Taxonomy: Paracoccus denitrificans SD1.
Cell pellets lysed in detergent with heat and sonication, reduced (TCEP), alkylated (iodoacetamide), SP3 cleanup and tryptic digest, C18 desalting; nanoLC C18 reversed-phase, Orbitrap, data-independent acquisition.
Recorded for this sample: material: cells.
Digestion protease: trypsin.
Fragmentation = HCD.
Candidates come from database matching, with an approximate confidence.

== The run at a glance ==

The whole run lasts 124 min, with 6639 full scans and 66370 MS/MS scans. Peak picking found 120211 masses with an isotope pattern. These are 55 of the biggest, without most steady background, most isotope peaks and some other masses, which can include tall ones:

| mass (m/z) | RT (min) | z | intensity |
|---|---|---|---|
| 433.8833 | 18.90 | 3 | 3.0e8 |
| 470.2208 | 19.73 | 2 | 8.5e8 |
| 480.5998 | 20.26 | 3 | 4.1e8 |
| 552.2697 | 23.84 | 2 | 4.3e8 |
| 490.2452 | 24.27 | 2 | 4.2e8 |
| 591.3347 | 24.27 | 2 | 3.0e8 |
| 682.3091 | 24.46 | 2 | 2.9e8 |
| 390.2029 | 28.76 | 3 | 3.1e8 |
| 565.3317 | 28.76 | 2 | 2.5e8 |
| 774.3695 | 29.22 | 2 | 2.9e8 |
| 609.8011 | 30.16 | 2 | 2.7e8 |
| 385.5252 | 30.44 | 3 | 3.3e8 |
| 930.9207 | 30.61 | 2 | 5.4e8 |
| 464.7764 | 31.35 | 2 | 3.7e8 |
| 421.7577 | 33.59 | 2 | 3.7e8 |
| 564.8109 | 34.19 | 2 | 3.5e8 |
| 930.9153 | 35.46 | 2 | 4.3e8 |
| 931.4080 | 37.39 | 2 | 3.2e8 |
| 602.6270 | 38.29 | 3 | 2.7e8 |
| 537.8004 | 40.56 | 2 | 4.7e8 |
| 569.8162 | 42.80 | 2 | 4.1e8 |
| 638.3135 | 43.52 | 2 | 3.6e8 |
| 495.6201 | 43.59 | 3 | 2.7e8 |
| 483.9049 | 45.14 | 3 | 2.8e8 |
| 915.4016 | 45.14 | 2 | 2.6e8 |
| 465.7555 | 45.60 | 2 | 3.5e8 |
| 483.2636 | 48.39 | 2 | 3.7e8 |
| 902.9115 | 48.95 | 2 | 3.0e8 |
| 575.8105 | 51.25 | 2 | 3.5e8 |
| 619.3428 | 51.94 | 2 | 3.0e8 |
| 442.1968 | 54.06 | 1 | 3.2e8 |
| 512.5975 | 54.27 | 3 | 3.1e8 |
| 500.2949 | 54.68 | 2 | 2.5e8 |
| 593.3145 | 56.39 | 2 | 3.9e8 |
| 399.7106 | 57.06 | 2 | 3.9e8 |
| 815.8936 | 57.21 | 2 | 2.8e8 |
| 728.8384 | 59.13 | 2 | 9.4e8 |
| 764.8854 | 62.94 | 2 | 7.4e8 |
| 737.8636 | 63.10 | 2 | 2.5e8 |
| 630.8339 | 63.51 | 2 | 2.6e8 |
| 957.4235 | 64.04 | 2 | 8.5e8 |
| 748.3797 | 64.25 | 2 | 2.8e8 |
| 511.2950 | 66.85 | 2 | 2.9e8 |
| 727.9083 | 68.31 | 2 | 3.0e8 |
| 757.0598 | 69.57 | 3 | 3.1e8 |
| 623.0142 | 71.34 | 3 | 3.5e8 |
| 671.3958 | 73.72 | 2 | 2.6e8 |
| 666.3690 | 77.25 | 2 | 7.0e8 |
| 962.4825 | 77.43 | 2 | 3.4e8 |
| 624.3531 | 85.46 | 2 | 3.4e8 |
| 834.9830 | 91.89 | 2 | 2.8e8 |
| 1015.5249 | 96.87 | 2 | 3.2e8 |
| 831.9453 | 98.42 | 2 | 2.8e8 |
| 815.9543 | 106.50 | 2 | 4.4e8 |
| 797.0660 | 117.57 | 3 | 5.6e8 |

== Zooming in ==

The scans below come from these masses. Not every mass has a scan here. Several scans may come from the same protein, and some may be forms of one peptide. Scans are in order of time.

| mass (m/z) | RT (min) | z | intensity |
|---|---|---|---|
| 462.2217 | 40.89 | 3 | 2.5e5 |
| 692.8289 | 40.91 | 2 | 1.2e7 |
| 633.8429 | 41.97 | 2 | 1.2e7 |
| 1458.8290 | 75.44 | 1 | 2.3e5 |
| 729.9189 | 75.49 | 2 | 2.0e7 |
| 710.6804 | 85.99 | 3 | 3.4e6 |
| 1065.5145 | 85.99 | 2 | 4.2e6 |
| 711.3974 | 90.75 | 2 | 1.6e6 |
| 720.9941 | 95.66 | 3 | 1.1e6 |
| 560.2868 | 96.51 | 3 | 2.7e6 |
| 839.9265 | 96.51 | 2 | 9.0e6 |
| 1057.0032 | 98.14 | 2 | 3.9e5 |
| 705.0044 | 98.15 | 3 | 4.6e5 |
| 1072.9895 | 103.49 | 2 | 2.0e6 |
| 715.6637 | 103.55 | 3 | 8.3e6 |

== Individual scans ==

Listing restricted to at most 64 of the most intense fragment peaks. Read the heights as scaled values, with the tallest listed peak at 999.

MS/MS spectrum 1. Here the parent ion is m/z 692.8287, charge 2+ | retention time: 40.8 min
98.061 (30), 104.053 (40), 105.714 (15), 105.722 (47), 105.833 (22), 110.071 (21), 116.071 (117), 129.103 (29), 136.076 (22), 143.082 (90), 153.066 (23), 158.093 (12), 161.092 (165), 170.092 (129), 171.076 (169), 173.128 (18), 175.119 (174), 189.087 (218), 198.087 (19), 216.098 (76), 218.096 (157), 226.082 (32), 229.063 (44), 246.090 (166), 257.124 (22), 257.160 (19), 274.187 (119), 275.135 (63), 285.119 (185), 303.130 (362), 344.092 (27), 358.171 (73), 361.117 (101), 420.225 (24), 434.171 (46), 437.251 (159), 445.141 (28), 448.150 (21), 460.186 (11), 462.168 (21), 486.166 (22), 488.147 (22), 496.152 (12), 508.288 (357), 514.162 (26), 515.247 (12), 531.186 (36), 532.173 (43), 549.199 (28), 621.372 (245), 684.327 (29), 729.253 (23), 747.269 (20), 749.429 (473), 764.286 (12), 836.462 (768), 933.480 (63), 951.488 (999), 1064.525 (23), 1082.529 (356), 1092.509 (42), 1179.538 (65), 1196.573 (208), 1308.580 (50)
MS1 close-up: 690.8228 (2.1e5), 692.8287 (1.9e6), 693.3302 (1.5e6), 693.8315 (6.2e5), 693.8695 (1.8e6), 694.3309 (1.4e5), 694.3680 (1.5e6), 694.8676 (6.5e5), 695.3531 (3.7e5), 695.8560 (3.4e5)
Suggested sequence: STNMDSGAIAYVR
Assignment confidence: 99%
Not ruled out: n/a
Source protein: UTP--glucose-1-phosphate uridylyltransferase (Pden_2297, A1B4E4)
Annotation:
mz,ion
104.053,imm(M)
136.076,imm(Y)
158.093,y1-NH3
161.092,a2
171.076,b2-H2O
175.119,y1
189.087,b2
198.087,TN-H2O internal
216.098,TN internal
218.096,NM-CO internal
246.090,NM internal
257.160,y2-NH3
274.187,y2
275.135,a3
285.119,b3-H2O
303.130,b3
361.117,NMD internal
420.225,y3-NH3
434.171,b4
437.251,y3
448.150,NMDS internal
462.168,TNMD internal
508.288,y4
531.186,b5-H2O
532.173,b5-NH3
549.199,b5
621.372,y5
749.429,y7
764.286,b8
836.462,y8
933.480,y9-H2O
951.488,y9
1064.525,y10-H2O
1082.529,y10
1179.538,y11-NH3
1196.573,y11

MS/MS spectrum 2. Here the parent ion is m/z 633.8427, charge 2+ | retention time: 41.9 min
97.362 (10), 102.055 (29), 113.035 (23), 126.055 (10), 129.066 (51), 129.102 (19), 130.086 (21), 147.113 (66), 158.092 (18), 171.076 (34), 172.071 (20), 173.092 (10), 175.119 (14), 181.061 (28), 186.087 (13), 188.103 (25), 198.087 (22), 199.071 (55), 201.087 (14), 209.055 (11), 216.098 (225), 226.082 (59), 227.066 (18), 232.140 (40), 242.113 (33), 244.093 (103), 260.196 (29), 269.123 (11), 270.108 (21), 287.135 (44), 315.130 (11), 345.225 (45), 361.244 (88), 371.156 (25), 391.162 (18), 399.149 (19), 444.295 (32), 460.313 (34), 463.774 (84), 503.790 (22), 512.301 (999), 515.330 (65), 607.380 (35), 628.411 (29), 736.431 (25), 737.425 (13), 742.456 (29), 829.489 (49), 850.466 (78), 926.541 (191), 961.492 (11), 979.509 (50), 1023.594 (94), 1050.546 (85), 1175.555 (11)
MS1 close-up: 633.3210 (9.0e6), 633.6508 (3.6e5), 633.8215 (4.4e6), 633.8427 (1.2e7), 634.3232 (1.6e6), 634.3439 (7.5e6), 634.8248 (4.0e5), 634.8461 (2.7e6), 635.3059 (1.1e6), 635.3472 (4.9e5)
Suggested sequence: ENPPSNLAVIGR
Assignment confidence: 99%
Not ruled out: n/a
Source protein: UTP--glucose-1-phosphate uridylyltransferase (Pden_2297, A1B4E4)
Annotation:
mz,ion
102.055,a1
158.092,y1-NH3
175.119,y1
216.098,a2
226.082,b2-H2O
227.066,b2-NH3
232.140,y2
244.093,b2
345.225,y3
444.295,y4
463.774,y9++
503.790,y10-NH3++
512.301,y10++
515.330,y5
628.411,y6
742.456,y7
829.489,y8
926.541,y9
1023.594,y10
Likely also present: TNAENEFVTIK (2+), giving y1 147.113, y2 260.196, b3 287.135, y3 361.244, y4 460.313, y5 607.380, y7 850.466, y8 979.509, y9 1050.546

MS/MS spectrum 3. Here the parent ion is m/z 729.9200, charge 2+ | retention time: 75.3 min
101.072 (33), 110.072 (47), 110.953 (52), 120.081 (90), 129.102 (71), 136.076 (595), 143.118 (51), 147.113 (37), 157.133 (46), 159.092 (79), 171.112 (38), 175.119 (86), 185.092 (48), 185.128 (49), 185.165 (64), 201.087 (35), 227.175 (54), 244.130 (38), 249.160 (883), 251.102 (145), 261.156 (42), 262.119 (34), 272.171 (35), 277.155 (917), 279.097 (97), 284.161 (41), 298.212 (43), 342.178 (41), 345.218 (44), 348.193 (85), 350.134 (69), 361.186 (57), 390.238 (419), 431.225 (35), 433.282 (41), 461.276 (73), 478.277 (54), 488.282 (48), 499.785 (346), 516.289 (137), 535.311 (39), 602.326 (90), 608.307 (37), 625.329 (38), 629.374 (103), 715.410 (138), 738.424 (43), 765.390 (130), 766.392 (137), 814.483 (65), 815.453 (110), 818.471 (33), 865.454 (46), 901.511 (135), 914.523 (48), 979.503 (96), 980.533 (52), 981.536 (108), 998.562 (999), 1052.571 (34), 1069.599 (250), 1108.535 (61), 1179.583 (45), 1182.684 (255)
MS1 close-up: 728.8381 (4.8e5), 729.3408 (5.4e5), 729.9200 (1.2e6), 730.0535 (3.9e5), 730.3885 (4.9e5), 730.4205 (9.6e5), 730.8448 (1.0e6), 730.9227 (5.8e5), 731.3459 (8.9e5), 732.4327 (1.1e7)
Suggested sequence: YILAPSVLNNLNK
Assignment confidence: 99%
Not ruled out: n/a
Source protein: UTP--glucose-1-phosphate uridylyltransferase (Pden_2297, A1B4E4)
Annotation:
mz,ion
129.102,y1-H2O
136.076,imm(Y)
147.113,y1
157.133,LA-CO internal
185.092,PS internal
185.128,LA internal
227.175,IL internal
244.130,y2-NH3
249.160,a2
261.156,y2
277.155,b2
284.161,PSV internal
298.212,ILA internal
342.178,LNN internal
390.238,b3
433.282,a4
461.276,b4
488.282,y4
499.785,y9++
602.326,y5
625.329,PSVLNN internal
715.410,y6
814.483,y7
901.511,y8
981.536,y9-NH3
998.562,y9
1052.571,y10-NH3
1069.599,y10
1182.684,y11

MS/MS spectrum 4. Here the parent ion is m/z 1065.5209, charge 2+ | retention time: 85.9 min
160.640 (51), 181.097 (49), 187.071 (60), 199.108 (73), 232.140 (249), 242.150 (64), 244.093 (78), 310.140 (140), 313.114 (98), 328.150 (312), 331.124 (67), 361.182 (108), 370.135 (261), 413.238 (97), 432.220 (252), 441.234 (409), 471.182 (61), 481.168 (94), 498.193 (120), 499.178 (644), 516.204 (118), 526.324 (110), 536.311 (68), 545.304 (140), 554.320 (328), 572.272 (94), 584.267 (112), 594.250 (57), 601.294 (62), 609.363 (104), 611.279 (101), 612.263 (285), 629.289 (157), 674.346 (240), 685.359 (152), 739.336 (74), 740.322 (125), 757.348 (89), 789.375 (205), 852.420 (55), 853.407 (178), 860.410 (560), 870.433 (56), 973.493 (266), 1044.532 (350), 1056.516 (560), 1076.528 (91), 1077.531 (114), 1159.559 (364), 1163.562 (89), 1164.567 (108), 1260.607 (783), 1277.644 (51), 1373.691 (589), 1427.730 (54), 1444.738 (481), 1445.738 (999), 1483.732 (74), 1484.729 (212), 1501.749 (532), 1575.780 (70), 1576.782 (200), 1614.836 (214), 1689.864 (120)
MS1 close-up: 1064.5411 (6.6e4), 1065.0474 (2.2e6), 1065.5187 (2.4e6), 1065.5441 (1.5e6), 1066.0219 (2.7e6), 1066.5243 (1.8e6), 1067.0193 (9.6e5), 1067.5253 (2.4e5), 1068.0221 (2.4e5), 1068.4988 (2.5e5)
Suggested sequence: QGSGGEIQLTDAIADEIAEGR
Assignment confidence: 99%
Not ruled out: n/a
Source protein: UTP--glucose-1-phosphate uridylyltransferase (Pden_2297, A1B4E4)
Annotation:
mz,ion
187.071,GE internal
232.140,y2
242.150,IQ internal
244.093,GGE internal
313.114,b4-NH3
331.124,SGGE internal
361.182,y3
370.135,b5-NH3
432.220,y4
498.193,b6-H2O
499.178,b6-NH3
516.204,b6
545.304,y5
601.294,a7
611.279,b7-H2O
612.263,b7-NH3
629.289,b7
674.346,y6
739.336,b8-H2O
740.322,b8-NH3
757.348,b8
789.375,y7
852.420,b9-H2O
853.407,b9-NH3
860.410,y8
870.433,b9
973.493,y9
1044.532,y10
1056.516,prec-H2O++
1159.559,y11
1260.607,y12
1373.691,y13
1483.732,y14-H2O
1484.729,y14-NH3
1501.749,y14
1614.836,y15
Likely also present: PTEILMPALSPTMEEGTLAK (2+), giving b2 199.108, b3 328.150, b4 441.234, b5 554.320, b6 685.359, y10 1076.528, y11 1163.562, y14 1444.738, y15 1575.780

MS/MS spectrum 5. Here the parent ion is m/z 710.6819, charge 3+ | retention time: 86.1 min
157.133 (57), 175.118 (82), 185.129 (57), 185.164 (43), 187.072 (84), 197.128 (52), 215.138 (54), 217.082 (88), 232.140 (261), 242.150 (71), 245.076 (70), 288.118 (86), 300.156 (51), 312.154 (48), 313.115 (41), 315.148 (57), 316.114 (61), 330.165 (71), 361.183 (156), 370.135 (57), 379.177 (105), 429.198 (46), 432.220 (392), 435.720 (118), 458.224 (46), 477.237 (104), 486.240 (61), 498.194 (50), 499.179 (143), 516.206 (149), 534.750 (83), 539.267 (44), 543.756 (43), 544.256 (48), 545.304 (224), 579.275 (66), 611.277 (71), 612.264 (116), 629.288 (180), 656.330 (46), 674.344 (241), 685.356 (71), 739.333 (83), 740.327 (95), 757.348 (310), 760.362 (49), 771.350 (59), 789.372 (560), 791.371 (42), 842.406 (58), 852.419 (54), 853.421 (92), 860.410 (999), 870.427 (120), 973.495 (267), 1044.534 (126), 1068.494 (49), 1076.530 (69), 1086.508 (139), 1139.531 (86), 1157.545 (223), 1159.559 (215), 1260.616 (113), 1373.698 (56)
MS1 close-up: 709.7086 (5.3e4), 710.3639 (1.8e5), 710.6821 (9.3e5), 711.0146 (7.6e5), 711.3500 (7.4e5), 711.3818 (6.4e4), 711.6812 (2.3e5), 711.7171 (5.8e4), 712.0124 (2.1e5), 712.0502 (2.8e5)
Same neutral mass as scan 4, at another charge and at about the same time. Recurring here: that scan's y6, y7, y8, y9, y10, y11, y12 and y13.
Suggested sequence: QGSGGEIQLTDAIADEIAEGR
Assignment confidence: 99%
Not ruled out: n/a
Source protein: UTP--glucose-1-phosphate uridylyltransferase (Pden_2297, A1B4E4)
Annotation:
mz,ion
157.133,AI-CO internal
175.118,y1
185.129,AI internal
187.072,GE internal
197.128,LT-H2O internal
215.138,LT internal
217.082,TD internal
232.140,y2
242.150,IQ internal
245.076,DE internal
288.118,TDA internal
300.156,GEI internal
312.154,LTD-H2O internal
313.115,b4-NH3
316.114,ADE internal
330.165,LTD internal
361.183,y3
370.135,b5-NH3
429.198,IADE internal
432.220,y4
458.224,QLTD internal
498.194,b6-H2O
499.179,b6-NH3
516.206,b6
545.304,y5
611.277,b7-H2O
612.264,b7-NH3
629.288,b7
656.330,y6-H2O
674.344,y6
739.333,b8-H2O
740.327,b8-NH3
757.348,b8
789.372,y7
842.406,y8-H2O
852.419,b9-H2O
860.410,y8
870.427,b9
973.495,y9
1044.534,y10
1068.494,b11-H2O
1086.508,b11
1139.531,b12-H2O
1157.545,b12
1159.559,y11
1260.616,y12
1373.698,y13

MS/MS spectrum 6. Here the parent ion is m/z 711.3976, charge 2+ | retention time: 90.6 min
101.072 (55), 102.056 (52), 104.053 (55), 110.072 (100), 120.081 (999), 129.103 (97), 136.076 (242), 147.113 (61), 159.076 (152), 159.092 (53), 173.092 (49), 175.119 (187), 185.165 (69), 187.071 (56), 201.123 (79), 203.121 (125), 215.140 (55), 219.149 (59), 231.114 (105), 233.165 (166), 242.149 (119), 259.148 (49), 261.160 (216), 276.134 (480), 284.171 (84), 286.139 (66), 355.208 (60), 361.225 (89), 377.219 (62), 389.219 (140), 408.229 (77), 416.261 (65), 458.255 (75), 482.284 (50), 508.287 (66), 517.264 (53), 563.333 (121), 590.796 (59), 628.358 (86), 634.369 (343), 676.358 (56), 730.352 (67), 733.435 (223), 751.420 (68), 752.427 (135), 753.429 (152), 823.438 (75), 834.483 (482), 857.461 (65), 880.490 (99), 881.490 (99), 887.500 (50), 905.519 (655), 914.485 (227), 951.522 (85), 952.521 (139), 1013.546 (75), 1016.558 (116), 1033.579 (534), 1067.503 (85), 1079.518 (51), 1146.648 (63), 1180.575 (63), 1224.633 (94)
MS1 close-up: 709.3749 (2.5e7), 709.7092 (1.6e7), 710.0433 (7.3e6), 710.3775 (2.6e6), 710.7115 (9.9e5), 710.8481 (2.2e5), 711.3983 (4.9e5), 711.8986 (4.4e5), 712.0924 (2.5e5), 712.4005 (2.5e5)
Suggested sequence: AGFLQATVAFGLAR
Assignment confidence: 99%
Not ruled out: n/a
Source protein: UTP--glucose-1-phosphate uridylyltransferase (Pden_2297, A1B4E4)
Annotation:
mz,ion
101.072,a2
120.081,imm(F)
173.092,AT internal
175.119,y1
201.123,TV internal
233.165,FL-CO internal
242.149,LQ internal
261.160,FL internal
276.134,b3
361.225,a4
389.219,b4
416.261,y4
508.287,y10-H2O++
563.333,y5
634.369,y6
733.435,y7
834.483,y8
905.519,y9
1016.558,y10-NH3
1033.579,y10

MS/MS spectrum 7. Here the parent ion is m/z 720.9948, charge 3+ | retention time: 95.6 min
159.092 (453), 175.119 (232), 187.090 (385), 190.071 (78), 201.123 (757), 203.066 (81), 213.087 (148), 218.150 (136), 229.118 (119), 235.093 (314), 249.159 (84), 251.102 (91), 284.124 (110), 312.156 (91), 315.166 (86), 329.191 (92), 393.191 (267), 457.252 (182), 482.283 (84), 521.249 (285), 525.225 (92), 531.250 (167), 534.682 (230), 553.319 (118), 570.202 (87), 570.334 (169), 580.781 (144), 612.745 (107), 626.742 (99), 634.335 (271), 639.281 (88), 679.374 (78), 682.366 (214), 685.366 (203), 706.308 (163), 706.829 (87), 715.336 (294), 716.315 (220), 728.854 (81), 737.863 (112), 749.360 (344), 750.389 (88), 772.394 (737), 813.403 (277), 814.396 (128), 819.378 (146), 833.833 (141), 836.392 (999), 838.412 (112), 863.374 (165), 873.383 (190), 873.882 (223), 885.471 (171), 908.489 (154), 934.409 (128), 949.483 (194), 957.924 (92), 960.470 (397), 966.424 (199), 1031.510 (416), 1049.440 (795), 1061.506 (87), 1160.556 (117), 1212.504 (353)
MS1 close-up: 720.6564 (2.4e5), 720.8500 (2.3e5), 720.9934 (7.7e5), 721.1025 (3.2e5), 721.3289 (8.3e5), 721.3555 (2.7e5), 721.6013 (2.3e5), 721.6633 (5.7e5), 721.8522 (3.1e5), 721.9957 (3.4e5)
Suggested sequence: DDLKDEFADYLSDLQAM[Oxidation]R
Assignment confidence: 98%
Not ruled out: n/a
Source protein: UTP--glucose-1-phosphate uridylyltransferase (Pden_2297, A1B4E4)
Annotation:
mz,ion
175.119,y1
203.066,a2
329.191,y3-CH4SO
393.191,y3
457.252,y4-CH4SO
521.249,y4
525.225,b9++
570.334,y5-CH4SO
634.335,y5
685.366,y6-CH4SO
716.315,b6
749.360,y6
772.394,y7-CH4SO
836.392,y7
863.374,b7
934.409,b8
949.483,y8
1049.440,b9
1212.504,b10

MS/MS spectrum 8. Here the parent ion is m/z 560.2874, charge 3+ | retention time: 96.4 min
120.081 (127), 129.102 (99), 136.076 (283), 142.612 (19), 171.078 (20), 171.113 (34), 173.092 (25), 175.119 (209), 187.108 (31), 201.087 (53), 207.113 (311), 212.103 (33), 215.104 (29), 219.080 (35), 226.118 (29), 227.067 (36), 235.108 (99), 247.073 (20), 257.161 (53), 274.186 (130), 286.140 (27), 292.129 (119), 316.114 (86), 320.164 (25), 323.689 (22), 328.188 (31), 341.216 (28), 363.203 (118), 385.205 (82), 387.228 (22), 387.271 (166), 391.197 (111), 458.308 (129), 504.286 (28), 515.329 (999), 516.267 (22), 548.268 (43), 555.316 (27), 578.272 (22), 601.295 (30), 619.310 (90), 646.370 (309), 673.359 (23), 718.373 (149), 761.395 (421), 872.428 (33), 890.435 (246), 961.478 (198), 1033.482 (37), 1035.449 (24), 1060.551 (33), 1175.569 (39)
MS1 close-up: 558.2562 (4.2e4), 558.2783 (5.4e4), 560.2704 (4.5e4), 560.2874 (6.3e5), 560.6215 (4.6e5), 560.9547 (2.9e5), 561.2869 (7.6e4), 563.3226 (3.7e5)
Suggested sequence: AYGVLDVAEDMGAIVR
Assignment confidence: 99%
Not ruled out: n/a
Source protein: UTP--glucose-1-phosphate uridylyltransferase (Pden_2297, A1B4E4)
Annotation:
mz,ion
136.076,imm(Y)
171.113,VA internal
173.092,AE-CO internal
175.119,y1
187.108,DV-CO internal
201.087,AE internal
207.113,a2
215.104,DV internal
219.080,DM-CO internal
235.108,b2
247.073,DM internal
257.161,y2-NH3
274.186,y2
286.140,DVA internal
292.129,b3
316.114,AED internal
323.689,y6++
328.188,VLD internal
341.216,GAIV internal
363.203,a4
385.205,GVLD internal
387.271,y3
391.197,b4
458.308,y4
504.286,b5
515.329,y5
601.295,b6-H2O
619.310,b6
646.370,y6
718.373,b7
761.395,y7
872.428,y8-H2O
890.435,y8
961.478,y9
1033.482,b10
1060.551,y10
1175.569,y11

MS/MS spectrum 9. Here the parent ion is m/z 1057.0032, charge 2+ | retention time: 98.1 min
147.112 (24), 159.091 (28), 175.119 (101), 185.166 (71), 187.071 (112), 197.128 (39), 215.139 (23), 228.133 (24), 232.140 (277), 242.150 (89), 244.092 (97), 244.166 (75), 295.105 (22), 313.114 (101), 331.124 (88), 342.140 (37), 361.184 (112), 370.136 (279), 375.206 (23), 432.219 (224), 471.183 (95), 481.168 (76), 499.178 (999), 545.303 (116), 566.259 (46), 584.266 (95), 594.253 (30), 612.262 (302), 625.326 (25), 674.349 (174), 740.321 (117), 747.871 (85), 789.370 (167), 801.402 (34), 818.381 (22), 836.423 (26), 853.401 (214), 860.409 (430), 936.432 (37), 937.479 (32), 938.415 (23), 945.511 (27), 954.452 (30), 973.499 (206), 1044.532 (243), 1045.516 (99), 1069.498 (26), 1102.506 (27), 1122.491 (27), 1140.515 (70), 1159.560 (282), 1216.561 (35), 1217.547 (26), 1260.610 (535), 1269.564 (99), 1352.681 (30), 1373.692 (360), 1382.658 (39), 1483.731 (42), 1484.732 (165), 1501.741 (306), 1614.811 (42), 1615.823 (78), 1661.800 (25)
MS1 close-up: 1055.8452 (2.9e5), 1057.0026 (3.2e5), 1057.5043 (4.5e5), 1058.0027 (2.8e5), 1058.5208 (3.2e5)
Relative to scan 5, this peptide measures about 17.03 Da lighter. Recurring here: that scan's y6, y7, y8, y9, y10, y11, y12 and y13. Shifted by that mass: scan 5's b6 to 499.178, b7 to 612.262, b8 to 740.321, b9 to 853.401, b12 to 1140.515.
Suggested sequence: [Gln->pyro-Glu]-QGSGGEIQLTDAIADEIAEGR
Assignment confidence: 99%
Not ruled out: n/a
Source protein: UTP--glucose-1-phosphate uridylyltransferase (Pden_2297, A1B4E4)
Annotation:
mz,ion
175.119,y1
187.071,GE internal
197.128,LT-H2O internal
215.139,LT internal
232.140,y2
242.150,IQ internal
244.092,GGE internal
295.105,b4-H2O
313.114,b4
331.124,SGGE internal
342.140,a5
361.184,y3
370.136,b5
432.219,y4
471.183,a6
481.168,b6-H2O
499.178,b6
545.303,y5
584.266,a7
594.253,b7-H2O
612.262,b7
674.349,y6
740.321,b8
789.370,y7
853.401,b9
860.409,y8
954.452,b10
973.499,y9
1044.532,y10
1140.515,b12
1159.560,y11
1260.610,y12
1373.692,y13
1483.731,y14-H2O
1484.732,y14-NH3
1501.741,y14

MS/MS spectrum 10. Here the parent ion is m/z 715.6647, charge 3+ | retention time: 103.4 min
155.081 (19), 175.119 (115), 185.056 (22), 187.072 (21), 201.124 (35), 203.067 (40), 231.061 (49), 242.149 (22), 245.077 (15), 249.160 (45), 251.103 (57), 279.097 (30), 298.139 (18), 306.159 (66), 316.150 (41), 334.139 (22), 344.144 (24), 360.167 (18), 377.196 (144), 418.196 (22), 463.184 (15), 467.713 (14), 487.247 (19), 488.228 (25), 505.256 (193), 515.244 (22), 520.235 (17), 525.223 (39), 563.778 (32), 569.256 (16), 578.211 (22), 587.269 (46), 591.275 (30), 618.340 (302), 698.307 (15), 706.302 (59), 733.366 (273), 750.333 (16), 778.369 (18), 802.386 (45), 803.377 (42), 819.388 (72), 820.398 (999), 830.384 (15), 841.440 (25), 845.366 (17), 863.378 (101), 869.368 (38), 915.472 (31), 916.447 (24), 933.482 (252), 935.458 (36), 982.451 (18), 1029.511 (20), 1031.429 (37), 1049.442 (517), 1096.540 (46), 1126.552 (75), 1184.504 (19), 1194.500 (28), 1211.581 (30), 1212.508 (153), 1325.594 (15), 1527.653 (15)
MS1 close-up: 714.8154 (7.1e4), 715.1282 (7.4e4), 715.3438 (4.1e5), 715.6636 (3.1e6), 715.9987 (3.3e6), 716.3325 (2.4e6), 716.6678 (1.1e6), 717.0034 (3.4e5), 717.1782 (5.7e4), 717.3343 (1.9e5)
Compared with scan 7, the neutral mass is about 15.99 Da lighter. The peaks in common include that scan's b7, b9, b9++, b10 and y1. Shifted by that mass: scan 7's y3 to 377.196, y4 to 505.256, y5 to 618.340, y6 to 733.366, y7 to 820.398.
Suggested sequence: DDLKDEFADYLSDLQAMR
Assignment confidence: 99%
Not ruled out: n/a
Source protein: UTP--glucose-1-phosphate uridylyltransferase (Pden_2297, A1B4E4)
Annotation:
mz,ion
175.119,y1
187.072,AD internal
201.124,LS internal
203.067,a2
231.061,b2
242.149,LQ internal
245.077,DE internal
251.103,DY-CO internal
279.097,DY internal
306.159,y2
316.150,a3
334.139,FAD internal
344.144,b3
360.167,y3-NH3
377.196,y3
463.184,DEFA internal
467.713,b8++
487.247,y4-H2O
488.228,y4-NH3
505.256,y4
525.223,b9++
569.256,b5-H2O
587.269,b5
618.340,y5
733.366,y6
802.386,y7-H2O
803.377,y7-NH3
820.398,y7
845.366,b7-H2O
863.378,b7
915.472,y8-H2O
916.447,y8-NH3
933.482,y8
1031.429,b9-H2O
1049.442,b9
1096.540,y9
1184.504,a10
1194.500,b10-H2O
1211.581,y10
1212.508,b10
1325.594,b11
1527.653,b13

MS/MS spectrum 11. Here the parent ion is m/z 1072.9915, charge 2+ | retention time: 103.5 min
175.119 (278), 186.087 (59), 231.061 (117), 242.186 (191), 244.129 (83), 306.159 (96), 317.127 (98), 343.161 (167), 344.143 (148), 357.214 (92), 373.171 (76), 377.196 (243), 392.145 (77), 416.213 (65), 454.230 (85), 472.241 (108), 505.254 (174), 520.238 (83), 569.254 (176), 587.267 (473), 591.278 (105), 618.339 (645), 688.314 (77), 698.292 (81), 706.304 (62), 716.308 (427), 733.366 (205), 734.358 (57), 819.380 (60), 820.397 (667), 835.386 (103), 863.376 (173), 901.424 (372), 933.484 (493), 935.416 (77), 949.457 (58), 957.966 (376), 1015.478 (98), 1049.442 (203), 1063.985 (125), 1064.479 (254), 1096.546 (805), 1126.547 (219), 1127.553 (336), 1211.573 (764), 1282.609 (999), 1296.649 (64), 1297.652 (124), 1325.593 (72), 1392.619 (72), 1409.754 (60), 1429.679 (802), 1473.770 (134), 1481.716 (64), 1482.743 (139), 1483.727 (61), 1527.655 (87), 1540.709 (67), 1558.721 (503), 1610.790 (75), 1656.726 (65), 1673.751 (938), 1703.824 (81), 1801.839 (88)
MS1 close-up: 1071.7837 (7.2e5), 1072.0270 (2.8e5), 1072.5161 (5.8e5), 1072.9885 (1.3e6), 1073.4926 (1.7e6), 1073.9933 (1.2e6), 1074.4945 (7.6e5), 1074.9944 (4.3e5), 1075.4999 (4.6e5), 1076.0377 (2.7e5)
The same neutral mass as scan 10, at another charge and at about the same time. Recurring here: that scan's y3, y4, y5, y6, y7, y8, y9 and y10.
Suggested sequence: DDLKDEFADYLSDLQAMR
Assignment confidence: 99%
Not ruled out: n/a
Source protein: UTP--glucose-1-phosphate uridylyltransferase (Pden_2297, A1B4E4)
Annotation:
mz,ion
175.119,y1
231.061,b2
242.186,LK internal
244.129,KD internal
306.159,y2
344.143,b3
357.214,DLK internal
373.171,KDE internal
377.196,y3
392.145,DEF internal
454.230,b4-H2O
472.241,b4
505.254,y4
520.238,KDEF internal
569.254,b5-H2O
587.267,b5
618.339,y5
688.314,a6
698.292,b6-H2O
716.308,b6
733.366,y6
820.397,y7
835.386,a7
863.376,b7
901.424,y15++
933.484,y8
949.457,y16-NH3++
957.966,y16++
1015.478,y17++
1049.442,b9
1063.985,prec-H2O++
1064.479,prec-NH3++
1096.546,y9
1211.573,y10
1282.609,y11
1325.593,b11
1429.679,y12
1527.655,b13
1540.709,y13-H2O
1558.721,y13
1656.726,y14-NH3
1673.751,y14
1801.839,y15

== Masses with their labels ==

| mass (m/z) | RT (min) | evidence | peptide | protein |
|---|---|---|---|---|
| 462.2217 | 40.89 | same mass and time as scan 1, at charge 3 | STNMDSGAIAYVR | UTP--glucose-1-phosphate uridylyltransferase (A1B4E4) |
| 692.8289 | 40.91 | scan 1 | STNMDSGAIAYVR | UTP--glucose-1-phosphate uridylyltransferase (A1B4E4) |
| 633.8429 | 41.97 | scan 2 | ENPPSNLAVIGR | UTP--glucose-1-phosphate uridylyltransferase (A1B4E4) |
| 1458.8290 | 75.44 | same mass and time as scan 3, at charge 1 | YILAPSVLNNLNK | UTP--glucose-1-phosphate uridylyltransferase (A1B4E4) |
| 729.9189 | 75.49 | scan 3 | YILAPSVLNNLNK | UTP--glucose-1-phosphate uridylyltransferase (A1B4E4) |
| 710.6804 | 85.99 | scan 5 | QGSGGEIQLTDAIADEIAEGR | UTP--glucose-1-phosphate uridylyltransferase (A1B4E4) |
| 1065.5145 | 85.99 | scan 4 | QGSGGEIQLTDAIADEIAEGR | UTP--glucose-1-phosphate uridylyltransferase (A1B4E4) |
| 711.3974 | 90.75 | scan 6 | AGFLQATVAFGLAR | UTP--glucose-1-phosphate uridylyltransferase (A1B4E4) |
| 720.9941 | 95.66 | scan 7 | DDLKDEFADYLSDLQAM[Oxidation]R | UTP--glucose-1-phosphate uridylyltransferase (A1B4E4) |
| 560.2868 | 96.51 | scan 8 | AYGVLDVAEDMGAIVR | UTP--glucose-1-phosphate uridylyltransferase (A1B4E4) |
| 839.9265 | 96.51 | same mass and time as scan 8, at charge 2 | AYGVLDVAEDMGAIVR | UTP--glucose-1-phosphate uridylyltransferase (A1B4E4) |
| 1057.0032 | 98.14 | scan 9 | [Gln->pyro-Glu]-QGSGGEIQLTDAIADEIAEGR | UTP--glucose-1-phosphate uridylyltransferase (A1B4E4) |
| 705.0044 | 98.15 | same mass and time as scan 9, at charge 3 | [Gln->pyro-Glu]-QGSGGEIQLTDAIADEIAEGR | UTP--glucose-1-phosphate uridylyltransferase (A1B4E4) |
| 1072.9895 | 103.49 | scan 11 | DDLKDEFADYLSDLQAMR | UTP--glucose-1-phosphate uridylyltransferase (A1B4E4) |
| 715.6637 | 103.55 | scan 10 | DDLKDEFADYLSDLQAMR | UTP--glucose-1-phosphate uridylyltransferase (A1B4E4) |

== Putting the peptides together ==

- Scans 1, 2, 3, 4, 5, 6, 7, 8, 9, 10 and 11: 7 peptides of UTP--glucose-1-phosphate uridylyltransferase (Pden_2297, A1B4E4). These scans cover residues 93-105, 171-186, 196-220, 223-243 and 261-292 of its 296 residues.